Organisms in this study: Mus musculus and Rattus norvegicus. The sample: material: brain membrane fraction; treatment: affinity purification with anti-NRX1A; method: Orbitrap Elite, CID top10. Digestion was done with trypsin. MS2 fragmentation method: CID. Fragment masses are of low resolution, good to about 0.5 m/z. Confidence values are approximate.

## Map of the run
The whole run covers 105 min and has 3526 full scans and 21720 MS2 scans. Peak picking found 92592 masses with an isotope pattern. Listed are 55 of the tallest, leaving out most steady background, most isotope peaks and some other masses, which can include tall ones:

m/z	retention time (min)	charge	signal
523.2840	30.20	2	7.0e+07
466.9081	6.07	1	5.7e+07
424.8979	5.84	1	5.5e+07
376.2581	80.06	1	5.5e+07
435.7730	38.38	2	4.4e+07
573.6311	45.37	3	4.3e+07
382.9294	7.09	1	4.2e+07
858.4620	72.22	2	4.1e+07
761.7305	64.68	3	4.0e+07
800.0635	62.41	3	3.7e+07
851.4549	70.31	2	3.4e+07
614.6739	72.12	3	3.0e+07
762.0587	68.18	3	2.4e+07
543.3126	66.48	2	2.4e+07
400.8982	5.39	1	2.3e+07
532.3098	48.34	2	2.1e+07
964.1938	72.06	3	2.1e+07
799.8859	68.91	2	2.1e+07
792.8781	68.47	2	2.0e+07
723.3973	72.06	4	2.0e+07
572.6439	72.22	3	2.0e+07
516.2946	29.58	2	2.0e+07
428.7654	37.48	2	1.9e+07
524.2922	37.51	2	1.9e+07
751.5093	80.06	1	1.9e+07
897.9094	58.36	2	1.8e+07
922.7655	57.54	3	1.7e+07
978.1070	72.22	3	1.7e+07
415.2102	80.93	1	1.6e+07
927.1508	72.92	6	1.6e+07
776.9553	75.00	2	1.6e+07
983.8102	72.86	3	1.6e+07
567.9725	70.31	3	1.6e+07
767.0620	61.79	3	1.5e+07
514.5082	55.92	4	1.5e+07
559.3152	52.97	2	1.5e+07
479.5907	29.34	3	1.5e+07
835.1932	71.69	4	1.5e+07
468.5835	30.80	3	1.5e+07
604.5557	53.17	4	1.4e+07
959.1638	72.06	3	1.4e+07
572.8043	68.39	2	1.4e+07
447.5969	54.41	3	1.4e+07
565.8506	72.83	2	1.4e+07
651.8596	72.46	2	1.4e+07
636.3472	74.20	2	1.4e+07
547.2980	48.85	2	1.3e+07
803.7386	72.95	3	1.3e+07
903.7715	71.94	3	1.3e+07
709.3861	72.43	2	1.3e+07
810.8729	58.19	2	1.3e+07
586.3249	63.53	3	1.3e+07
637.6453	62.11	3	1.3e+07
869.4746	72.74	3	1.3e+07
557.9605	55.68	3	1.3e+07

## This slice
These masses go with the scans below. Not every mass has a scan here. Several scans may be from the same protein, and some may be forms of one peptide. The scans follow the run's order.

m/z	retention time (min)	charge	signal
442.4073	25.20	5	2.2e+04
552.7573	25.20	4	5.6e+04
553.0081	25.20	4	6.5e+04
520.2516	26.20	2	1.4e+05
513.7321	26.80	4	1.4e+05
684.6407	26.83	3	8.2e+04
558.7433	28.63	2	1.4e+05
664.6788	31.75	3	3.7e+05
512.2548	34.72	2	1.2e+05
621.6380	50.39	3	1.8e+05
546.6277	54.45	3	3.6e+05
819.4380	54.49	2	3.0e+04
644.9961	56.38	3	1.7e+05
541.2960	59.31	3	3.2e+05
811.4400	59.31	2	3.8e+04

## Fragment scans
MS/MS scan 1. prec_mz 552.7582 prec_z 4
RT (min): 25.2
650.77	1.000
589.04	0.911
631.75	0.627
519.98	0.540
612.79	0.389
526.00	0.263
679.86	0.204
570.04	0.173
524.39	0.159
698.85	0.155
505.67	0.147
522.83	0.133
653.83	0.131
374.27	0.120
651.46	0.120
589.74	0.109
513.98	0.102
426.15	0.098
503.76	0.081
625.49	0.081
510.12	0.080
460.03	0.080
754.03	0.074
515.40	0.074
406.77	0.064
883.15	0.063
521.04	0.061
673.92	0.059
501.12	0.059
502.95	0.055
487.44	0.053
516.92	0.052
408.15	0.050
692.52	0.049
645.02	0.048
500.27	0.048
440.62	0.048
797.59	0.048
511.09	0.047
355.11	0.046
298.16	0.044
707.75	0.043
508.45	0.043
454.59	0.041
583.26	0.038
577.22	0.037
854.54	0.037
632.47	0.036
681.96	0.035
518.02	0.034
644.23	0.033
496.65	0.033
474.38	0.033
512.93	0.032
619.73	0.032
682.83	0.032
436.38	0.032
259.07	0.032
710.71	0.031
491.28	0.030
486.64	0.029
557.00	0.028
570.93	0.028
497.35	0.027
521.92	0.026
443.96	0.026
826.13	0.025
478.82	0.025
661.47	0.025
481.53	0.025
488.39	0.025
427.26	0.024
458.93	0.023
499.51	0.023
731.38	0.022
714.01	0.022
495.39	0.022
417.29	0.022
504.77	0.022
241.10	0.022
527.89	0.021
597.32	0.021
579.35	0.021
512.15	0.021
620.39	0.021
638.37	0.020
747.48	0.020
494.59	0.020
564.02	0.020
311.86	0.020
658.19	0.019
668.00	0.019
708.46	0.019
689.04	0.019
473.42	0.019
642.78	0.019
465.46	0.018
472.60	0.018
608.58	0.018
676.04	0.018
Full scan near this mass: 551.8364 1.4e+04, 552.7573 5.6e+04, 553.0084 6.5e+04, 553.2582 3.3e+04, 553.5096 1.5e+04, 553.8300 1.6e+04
Suggested sequence: GGGSGGAGGGSSLGHLHDSAEERR
Confidence: almost certain, 99%
Peak labels:
ion	m/z
b(4)	259.07
y(6)²⁺	374.27
b(7)	443.96
y(3)	460.03
b(8)	501.12
y(16)³⁺	570.04
y(4)	589.04
y(18)³⁺	612.79
y(10)²⁺ or y(19)-H2O³⁺	625.49
y(19)³⁺	631.75
y(20)³⁺	650.77
y(11)²⁺	653.83
y(21)³⁺	679.86
y(22)³⁺	698.85

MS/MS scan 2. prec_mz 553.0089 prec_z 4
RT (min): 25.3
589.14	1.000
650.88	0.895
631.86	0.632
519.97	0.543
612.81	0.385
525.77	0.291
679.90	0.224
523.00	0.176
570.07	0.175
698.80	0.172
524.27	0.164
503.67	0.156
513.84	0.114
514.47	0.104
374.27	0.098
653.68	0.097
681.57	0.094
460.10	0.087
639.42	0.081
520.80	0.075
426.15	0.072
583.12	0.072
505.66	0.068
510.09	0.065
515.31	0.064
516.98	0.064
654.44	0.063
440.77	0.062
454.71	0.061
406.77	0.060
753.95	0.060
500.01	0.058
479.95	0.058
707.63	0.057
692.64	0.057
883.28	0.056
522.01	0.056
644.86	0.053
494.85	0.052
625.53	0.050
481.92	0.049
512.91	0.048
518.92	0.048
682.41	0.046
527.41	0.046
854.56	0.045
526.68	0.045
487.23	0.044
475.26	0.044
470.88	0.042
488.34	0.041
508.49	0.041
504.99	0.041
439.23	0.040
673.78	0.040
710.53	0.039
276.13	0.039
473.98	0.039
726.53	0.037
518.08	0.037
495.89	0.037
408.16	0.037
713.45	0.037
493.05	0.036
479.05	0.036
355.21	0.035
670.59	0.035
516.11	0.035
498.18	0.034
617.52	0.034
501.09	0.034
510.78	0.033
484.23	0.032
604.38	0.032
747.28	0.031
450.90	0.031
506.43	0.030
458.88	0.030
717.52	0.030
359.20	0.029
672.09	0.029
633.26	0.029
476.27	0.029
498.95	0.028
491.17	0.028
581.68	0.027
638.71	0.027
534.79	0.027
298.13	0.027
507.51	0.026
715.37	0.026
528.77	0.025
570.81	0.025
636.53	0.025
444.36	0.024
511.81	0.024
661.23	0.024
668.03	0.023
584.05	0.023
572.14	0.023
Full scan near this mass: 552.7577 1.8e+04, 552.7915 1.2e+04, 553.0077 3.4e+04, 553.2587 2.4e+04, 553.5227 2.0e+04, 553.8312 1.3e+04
Suggested sequence: GGGSGGAGGGSSLGHLHDSAEERR via the M+1 peak
Confidence: almost certain, 99%
Peak labels:
ion	m/z
y(6)²⁺	374.27
y(3)	460.10
y(16)³⁺	570.07
y(4) or y(17)³⁺	589.14
y(18)³⁺	612.81
y(19)³⁺	631.86
y(20)³⁺	650.88
y(11)²⁺	653.68
y(21)³⁺	679.90
y(22)³⁺	698.80
y(6)	747.28

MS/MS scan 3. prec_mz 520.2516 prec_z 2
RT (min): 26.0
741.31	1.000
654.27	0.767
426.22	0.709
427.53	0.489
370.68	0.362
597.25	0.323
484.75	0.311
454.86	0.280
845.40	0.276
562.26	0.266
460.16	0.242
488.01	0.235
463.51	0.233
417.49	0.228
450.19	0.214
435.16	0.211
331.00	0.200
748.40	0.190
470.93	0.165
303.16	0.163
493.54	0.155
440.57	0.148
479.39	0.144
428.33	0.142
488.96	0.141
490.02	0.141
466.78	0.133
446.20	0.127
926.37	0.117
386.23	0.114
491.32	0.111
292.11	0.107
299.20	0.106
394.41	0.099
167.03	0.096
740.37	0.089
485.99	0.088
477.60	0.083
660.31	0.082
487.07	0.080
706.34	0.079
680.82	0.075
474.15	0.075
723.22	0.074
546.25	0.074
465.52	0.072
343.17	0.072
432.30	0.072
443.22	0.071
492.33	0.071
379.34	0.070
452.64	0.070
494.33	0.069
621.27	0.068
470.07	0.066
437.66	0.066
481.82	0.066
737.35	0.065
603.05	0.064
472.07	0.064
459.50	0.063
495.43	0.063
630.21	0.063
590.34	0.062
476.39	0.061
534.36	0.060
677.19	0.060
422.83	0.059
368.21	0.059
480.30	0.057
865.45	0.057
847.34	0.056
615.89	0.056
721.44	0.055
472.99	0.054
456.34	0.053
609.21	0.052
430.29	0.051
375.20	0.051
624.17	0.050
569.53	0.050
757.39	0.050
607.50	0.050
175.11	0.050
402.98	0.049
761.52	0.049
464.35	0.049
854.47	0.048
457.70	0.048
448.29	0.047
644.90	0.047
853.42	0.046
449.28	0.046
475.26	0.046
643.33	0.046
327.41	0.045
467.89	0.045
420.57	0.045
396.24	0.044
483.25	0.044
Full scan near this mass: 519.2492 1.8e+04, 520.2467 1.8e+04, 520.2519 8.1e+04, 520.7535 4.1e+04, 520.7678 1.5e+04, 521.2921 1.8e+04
Suggested sequence: LGQSGFM[Oxidation]QR
Confidence: almost certain, 99%
Peak labels:
ion	m/z
y(1)	175.11
b(3)	299.20
y(2)	303.16
b(4)-H2O	368.21
b(4)	386.23
b(5)-NH3 or y(7)-H2O²⁺	426.22
y(7)²⁺	435.16
b(5)	443.22
y(3)	450.19
a(6)	562.26
b(6)	590.34
y(4)	597.25
y(5)	654.27
b(7)	737.35
y(6)	741.31
b(8)-H2O	847.34
b(8)	865.45
y(8)	926.37

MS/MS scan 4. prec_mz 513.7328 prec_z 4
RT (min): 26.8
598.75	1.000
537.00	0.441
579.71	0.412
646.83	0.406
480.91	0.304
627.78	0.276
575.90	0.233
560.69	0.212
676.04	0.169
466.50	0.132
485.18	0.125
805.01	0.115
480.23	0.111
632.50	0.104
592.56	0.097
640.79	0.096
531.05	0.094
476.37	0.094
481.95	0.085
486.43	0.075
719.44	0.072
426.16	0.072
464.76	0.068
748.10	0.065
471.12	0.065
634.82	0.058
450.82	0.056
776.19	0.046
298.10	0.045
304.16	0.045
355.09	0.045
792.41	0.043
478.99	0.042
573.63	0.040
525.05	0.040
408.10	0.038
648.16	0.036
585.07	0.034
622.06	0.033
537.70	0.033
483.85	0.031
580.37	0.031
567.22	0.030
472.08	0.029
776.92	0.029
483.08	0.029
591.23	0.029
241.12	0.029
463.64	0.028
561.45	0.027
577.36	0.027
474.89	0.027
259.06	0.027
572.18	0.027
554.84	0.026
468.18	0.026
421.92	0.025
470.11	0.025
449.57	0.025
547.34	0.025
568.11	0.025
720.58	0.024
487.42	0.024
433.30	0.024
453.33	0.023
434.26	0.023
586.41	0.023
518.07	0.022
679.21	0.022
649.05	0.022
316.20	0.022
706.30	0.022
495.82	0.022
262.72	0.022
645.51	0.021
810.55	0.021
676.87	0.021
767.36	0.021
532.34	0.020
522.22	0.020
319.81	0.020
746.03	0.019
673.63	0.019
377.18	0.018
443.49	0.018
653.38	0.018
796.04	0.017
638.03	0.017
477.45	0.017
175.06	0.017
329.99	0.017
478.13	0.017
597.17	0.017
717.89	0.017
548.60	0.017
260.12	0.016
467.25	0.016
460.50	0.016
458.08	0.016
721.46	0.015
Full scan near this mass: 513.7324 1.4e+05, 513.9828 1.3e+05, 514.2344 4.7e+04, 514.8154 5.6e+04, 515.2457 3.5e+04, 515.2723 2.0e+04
Against scan 1, the neutral mass is about 156.10 Da lighter. Recurring here: scan 1's b(4). Shifted by that mass, divided by the ion's charge: scan 1's y(3) to 304.16 (y(2) here), y(4) to 433.30 (y(3) here), y(11)²⁺ to 575.90 (y(10)²⁺ here), y(18)³⁺ to 560.69 (y(17)³⁺ here), y(19)³⁺ to 579.71 (y(18)³⁺ here).
Suggested sequence: GGGSGGAGGGSSLGHLHDSAEER
Confidence: almost certain, 99%
Peak labels:
ion	m/z
b(4)	259.06
y(2)	304.16
b(5)	316.20
y(3)	433.30
b(14)²⁺ or y(13)³⁺	480.23
y(16)³⁺	537.00
y(17)³⁺	560.69
y(10)²⁺	575.90
y(18)³⁺	579.71
y(5)	591.23
y(19)³⁺	598.75
y(20)³⁺	627.78
y(11)²⁺	632.50
y(21)³⁺	646.83
y(12)²⁺	676.04
y(6)	706.30
y(16)²⁺	805.01

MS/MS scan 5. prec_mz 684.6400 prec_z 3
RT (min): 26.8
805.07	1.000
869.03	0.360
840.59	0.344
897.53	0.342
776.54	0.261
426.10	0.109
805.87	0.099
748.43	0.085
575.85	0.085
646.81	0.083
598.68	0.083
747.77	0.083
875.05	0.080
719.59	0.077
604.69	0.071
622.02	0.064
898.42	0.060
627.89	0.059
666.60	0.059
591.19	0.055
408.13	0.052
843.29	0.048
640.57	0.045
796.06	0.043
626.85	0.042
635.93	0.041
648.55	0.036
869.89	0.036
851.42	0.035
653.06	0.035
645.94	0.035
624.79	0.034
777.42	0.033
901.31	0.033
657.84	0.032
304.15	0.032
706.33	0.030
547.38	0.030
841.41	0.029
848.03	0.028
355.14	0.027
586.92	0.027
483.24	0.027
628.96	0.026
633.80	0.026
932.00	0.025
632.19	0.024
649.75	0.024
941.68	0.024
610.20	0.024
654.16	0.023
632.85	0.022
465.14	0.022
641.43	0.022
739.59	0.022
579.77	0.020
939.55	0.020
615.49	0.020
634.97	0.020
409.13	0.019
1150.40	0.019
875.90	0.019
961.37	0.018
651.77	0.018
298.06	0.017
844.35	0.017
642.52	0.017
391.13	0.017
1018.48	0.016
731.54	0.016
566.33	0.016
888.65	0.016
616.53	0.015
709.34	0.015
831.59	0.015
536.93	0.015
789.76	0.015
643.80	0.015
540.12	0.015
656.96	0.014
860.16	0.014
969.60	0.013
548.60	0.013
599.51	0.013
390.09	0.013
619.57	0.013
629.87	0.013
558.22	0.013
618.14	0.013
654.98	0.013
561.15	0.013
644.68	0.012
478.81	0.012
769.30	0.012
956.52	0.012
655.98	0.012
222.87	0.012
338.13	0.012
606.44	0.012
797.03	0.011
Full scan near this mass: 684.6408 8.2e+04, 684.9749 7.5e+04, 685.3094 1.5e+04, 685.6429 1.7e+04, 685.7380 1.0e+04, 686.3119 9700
The same neutral mass as scan 4, in a different charge state and at about the same time. The peaks in common include scan 4's y(2), y(5), y(6), y(10)²⁺, y(16)²⁺, y(19)³⁺ and y(21)³⁺.
Suggested sequence: GGGSGGAGGGSSLGHLHDSAEER
Confidence: almost certain, 99%
Peak labels:
ion	m/z
y(2)	304.15
b(6)-H2O	355.14
b(7)-H2O	426.10
b(8)-H2O	483.24
y(10)²⁺	575.85
y(5)	591.19
y(19)³⁺	598.68
y(21)³⁺	646.81
y(6)	706.33
y(14)²⁺	747.77
y(15)²⁺	776.54
y(16)²⁺	805.07
y(17)²⁺	840.59
y(7)	843.29
y(7) 13C	844.35
y(18)²⁺	869.03
b(21)²⁺	875.05
y(19)²⁺	897.53

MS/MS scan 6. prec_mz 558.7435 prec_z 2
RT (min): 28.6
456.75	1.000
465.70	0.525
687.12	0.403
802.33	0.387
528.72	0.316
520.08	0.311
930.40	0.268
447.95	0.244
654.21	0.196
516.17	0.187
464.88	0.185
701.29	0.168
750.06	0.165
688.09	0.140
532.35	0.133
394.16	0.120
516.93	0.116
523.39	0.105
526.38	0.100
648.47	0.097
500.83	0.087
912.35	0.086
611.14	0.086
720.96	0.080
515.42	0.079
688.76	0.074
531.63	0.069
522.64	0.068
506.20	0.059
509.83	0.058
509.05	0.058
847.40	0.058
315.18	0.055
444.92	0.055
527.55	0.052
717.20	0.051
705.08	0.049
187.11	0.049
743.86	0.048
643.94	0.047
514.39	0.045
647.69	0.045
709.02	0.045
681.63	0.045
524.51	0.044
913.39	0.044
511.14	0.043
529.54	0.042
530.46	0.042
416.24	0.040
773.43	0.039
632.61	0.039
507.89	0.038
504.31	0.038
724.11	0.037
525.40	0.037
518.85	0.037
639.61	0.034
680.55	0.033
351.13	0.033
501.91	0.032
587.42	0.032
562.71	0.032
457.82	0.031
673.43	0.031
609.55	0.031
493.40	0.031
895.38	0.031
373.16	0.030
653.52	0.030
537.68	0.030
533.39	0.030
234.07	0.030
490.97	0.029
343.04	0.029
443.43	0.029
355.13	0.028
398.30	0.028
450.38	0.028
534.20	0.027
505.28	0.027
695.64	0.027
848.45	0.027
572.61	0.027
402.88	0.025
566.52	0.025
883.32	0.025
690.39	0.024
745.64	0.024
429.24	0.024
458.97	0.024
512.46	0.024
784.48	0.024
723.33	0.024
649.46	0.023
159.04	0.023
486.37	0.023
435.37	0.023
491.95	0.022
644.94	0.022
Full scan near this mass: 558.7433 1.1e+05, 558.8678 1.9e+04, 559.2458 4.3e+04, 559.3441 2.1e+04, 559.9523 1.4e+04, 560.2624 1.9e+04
Suggested sequence: SVQTC[Carbamidomethyl]FC[Carbamidomethyl]SK
Confidence: almost certain, 99%
Peak labels:
ion	m/z
a(2)	159.04
b(2)	187.11
y(2)	234.07
b(3)	315.18
y(3)	394.16
b(4)-H2O	398.30
b(4)	416.24
y(7)-H2O²⁺	456.75
y(7)²⁺	465.70
y(4)-H2O	523.39
y(4)-H2O 13C	524.51
y(5)	701.29
b(6)	723.33
y(6)	802.33
b(7)	883.32
y(7)-H2O	912.35
y(7)	930.40

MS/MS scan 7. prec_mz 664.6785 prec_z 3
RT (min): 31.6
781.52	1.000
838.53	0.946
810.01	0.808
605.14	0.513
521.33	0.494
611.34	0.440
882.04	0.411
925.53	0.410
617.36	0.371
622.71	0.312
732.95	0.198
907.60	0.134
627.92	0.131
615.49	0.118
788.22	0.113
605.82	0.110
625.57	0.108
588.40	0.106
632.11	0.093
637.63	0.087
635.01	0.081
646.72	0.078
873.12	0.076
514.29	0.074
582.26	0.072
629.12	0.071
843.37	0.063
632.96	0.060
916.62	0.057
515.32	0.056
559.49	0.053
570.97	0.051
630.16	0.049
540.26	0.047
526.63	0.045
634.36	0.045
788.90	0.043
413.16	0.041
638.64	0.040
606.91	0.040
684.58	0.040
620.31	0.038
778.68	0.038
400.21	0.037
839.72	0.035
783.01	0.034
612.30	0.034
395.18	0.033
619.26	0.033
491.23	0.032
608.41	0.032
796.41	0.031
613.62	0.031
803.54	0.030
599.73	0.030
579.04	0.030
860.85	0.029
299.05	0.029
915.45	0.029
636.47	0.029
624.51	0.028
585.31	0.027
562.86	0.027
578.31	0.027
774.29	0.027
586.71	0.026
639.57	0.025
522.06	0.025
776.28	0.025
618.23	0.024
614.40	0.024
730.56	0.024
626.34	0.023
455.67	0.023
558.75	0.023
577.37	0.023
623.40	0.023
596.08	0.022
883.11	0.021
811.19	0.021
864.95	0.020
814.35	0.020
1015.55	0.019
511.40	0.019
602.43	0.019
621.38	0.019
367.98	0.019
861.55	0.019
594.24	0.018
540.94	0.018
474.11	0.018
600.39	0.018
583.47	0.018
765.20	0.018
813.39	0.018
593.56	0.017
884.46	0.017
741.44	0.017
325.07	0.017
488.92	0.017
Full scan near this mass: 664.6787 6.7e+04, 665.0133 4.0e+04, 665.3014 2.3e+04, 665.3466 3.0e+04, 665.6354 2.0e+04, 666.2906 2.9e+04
Suggested sequence: AASSGGPPLTTAAPQREPGAR
Confidence: almost certain, 99%
Peak labels:
ion	m/z
y(4)	400.21
y(15)³⁺	521.33
y(18)³⁺	588.40
y(19)³⁺	617.36
y(12)²⁺	627.92
y(15)²⁺	781.52
y(16)²⁺	810.01
y(17)²⁺	838.53
y(18)²⁺	882.04
y(19)²⁺	925.53

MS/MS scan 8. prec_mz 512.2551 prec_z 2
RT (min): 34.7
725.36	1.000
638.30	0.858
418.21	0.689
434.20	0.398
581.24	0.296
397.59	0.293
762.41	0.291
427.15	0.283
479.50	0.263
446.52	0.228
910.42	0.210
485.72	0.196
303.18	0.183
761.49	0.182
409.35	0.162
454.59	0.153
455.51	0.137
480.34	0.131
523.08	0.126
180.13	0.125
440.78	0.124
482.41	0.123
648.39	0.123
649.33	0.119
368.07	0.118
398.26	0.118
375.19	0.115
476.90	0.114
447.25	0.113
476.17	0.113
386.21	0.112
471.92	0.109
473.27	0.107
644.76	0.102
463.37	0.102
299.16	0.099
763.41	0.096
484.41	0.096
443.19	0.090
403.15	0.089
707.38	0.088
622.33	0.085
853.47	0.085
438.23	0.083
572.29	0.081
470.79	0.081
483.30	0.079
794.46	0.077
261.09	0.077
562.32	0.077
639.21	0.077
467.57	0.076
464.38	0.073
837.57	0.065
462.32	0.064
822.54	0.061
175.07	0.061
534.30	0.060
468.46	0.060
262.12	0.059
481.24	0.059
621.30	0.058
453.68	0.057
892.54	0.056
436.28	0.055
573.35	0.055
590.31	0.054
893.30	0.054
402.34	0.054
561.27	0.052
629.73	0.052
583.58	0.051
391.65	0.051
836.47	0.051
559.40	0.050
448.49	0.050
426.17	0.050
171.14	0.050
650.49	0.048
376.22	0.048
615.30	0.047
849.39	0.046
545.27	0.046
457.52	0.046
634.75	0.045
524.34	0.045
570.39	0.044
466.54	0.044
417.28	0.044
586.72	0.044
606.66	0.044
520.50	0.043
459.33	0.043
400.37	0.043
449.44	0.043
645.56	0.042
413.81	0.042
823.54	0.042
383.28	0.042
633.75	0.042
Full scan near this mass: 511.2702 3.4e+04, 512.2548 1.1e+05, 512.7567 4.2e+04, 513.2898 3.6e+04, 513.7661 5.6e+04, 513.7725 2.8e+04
Compared with scan 3, this peptide measures about 15.99 Da lighter. The peaks in common include that scan's b(3), b(4), b(5), b(6), y(1) and y(2). Moved by the same mass: that scan's b(8) to 849.39, y(3) to 434.20, y(4) to 581.24, y(5) to 638.30, y(6) to 725.36.
Suggested sequence: LGQSGFMQR
Confidence: almost certain, 99%
Peak labels:
ion	m/z
b(2)	171.14
y(1)	175.07
b(3)	299.16
y(2)	303.18
b(4)	386.21
y(7)-H2O²⁺	418.21
b(5)-NH3	426.17
y(3)	434.20
b(5)	443.19
a(6)	562.32
b(6)-H2O	572.29
y(4)	581.24
b(6)	590.31
y(5)-NH3	621.30
y(5)	638.30
y(5) 13C	639.21
y(6)	725.36
b(8)	849.39
y(7)	853.47
y(8)	910.42

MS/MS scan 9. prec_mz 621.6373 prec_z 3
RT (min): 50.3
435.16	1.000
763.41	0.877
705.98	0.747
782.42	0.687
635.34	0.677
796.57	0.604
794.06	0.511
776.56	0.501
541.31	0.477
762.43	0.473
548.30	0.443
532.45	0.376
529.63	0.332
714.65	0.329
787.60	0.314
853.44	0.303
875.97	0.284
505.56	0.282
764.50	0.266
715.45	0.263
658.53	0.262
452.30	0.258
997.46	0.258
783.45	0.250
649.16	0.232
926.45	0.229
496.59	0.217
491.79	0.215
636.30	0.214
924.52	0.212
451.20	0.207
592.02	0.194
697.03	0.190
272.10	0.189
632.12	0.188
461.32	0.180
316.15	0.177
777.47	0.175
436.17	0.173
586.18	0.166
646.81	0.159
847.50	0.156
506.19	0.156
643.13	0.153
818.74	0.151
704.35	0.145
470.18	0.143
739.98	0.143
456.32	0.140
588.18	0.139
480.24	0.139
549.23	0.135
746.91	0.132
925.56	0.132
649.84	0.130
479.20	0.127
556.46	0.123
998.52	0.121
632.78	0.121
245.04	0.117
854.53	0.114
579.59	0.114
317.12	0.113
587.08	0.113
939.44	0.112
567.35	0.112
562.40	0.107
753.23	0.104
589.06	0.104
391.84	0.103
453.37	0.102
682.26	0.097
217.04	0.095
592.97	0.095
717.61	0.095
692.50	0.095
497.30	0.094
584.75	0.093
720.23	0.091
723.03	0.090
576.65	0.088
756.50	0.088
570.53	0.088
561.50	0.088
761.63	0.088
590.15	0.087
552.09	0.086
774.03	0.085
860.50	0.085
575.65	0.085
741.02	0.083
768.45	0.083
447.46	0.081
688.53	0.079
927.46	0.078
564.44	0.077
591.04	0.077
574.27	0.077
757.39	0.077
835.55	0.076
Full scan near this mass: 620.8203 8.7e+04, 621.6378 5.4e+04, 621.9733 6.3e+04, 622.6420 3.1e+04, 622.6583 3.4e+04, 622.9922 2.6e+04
Suggested sequence: ASPHSSGESVAAFSLYPR
Confidence: almost certain, 99%
Peak labels:
ion	m/z
y(2)	272.10
y(3)	435.16
y(3) 13C	436.17
b(10)²⁺	470.18
b(5)	480.24
b(12)-H2O²⁺	532.45
b(12)²⁺	541.31
y(4)	548.30
y(5)	635.34
y(5) 13C	636.30
b(14)²⁺	658.53
y(13)²⁺	692.50
b(15)-H2O²⁺	705.98
b(15)²⁺	714.65
b(8)	753.23
y(6)	782.42
y(6) 13C	783.45
b(16)-H2O²⁺	787.60
b(16)²⁺	796.57
y(7)-H2O	835.55
y(7)	853.44
y(7) 13C	854.53
y(8)	924.52
y(8) 13C	925.56
b(10)	939.44

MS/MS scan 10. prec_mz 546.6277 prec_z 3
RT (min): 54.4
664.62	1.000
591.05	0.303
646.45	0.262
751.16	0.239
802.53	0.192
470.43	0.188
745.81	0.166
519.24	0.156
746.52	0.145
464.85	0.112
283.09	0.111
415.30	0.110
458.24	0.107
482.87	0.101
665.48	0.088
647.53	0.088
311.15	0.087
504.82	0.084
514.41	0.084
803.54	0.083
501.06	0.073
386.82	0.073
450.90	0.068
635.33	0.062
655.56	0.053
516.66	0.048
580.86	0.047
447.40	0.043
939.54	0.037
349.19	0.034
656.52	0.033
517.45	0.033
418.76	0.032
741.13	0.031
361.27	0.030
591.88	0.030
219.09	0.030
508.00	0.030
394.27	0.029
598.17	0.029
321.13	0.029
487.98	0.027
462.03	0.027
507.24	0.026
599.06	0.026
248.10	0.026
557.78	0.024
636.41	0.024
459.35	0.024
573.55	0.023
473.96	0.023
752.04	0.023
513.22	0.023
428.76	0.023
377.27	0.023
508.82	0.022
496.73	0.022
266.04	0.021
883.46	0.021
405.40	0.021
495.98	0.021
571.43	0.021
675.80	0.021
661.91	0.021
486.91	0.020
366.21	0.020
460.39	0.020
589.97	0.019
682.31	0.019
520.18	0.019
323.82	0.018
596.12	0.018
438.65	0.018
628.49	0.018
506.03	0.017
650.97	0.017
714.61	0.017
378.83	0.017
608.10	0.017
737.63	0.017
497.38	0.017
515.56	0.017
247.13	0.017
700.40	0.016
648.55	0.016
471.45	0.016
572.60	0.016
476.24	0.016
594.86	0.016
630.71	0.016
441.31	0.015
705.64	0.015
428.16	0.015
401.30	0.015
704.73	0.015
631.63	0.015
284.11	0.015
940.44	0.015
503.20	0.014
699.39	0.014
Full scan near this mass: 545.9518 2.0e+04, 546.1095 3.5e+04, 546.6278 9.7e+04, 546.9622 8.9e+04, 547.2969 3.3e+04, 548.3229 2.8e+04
Suggested sequence: M[Oxidation]YFIQHGVVSVLTK
Confidence: almost certain, 99%
Peak labels:
ion	m/z
y(2)	248.10
a(2)	283.09
b(2)	311.15
y(3)	361.27
b(3)	458.24
b(3) 13C	459.35
y(9)²⁺	470.43
b(8)²⁺	496.73
b(4)	571.43
y(11)²⁺	591.05
y(6)	646.45
y(6) 13C	647.53
y(12)²⁺	664.62
y(13)²⁺	745.81
y(8)	802.53
y(8) 13C	803.54
y(9)	939.54
y(9) 13C	940.44

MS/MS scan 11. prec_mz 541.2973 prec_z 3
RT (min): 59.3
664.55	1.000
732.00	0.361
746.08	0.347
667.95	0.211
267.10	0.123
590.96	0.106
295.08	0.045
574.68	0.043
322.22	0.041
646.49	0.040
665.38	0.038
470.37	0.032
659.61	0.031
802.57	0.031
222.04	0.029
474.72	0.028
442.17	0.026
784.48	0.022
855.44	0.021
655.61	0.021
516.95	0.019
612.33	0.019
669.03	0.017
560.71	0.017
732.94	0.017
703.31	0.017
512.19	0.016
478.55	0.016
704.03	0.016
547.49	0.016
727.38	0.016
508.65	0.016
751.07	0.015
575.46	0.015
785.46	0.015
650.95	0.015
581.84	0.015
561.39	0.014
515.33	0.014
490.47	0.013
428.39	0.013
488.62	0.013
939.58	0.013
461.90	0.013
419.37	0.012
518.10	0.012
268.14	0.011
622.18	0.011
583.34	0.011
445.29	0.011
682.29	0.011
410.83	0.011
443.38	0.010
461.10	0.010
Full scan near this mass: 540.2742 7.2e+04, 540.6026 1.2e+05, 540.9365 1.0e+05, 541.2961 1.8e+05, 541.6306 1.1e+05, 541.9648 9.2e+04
Compared with scan 10, the neutral mass is about 15.99 Da lighter. Shared peaks include that scan's y(6), y(8), y(9)²⁺, y(11)²⁺, y(12)²⁺ and y(13)²⁺. Moved by the same mass: scan 10's b(2) to 295.08, b(3) to 442.17.
Suggested sequence: MYFIQHGVVSVLTK
Confidence: almost certain, 99%
Peak labels:
ion	m/z
a(2)	267.10
b(2)	295.08
b(3)	442.17
y(9)²⁺	470.37
y(11)²⁺	590.96
y(6)	646.49
y(12)²⁺	664.55
y(13)²⁺	746.08
y(8)-H2O	784.48
y(8)	802.57

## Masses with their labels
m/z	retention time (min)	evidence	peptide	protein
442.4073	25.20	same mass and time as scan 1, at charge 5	GGGSGGAGGGSSLGHLHDSAEERR	Hcn4
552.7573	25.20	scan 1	GGGSGGAGGGSSLGHLHDSAEERR	Hcn4
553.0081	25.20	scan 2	GGGSGGAGGGSSLGHLHDSAEERR via the M+1 peak	Hcn4
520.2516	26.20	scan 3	LGQSGFM[Oxidation]QR	Hcn4
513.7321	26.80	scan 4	GGGSGGAGGGSSLGHLHDSAEER	Hcn4
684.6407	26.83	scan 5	GGGSGGAGGGSSLGHLHDSAEER	Hcn4
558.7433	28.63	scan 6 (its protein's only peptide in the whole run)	SVQTC[Carbamidomethyl]FC[Carbamidomethyl]SK	Erc2 (rests on one peptide)
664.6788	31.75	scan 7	AASSGGPPLTTAAPQREPGAR	Hcn4
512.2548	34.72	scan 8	LGQSGFMQR	Hcn4
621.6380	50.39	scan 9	ASPHSSGESVAAFSLYPR	Hcn4
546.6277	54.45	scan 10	M[Oxidation]YFIQHGVVSVLTK	Hcn4 (or a close relative)
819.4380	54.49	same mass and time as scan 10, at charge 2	M[Oxidation]YFIQHGVVSVLTK	Hcn4 (or a close relative)
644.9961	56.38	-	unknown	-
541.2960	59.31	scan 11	MYFIQHGVVSVLTK	Hcn4 (or a close relative)
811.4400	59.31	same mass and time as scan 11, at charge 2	MYFIQHGVVSVLTK	Hcn4 (or a close relative)

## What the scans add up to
- Scans 1, 2, 3, 4, 5, 7, 8, 9, 10 and 11: 6 peptides of Potassium/sodium hyperpolarization-activated cyclic nucleotide-gated channel 4 (Hcn4, O70507). These scans cover residues 107-130, 208-216, 632-645, 1104-1121 and 1169-1189 of its 1201 residues. 1 of the peptides could also come from a close relative.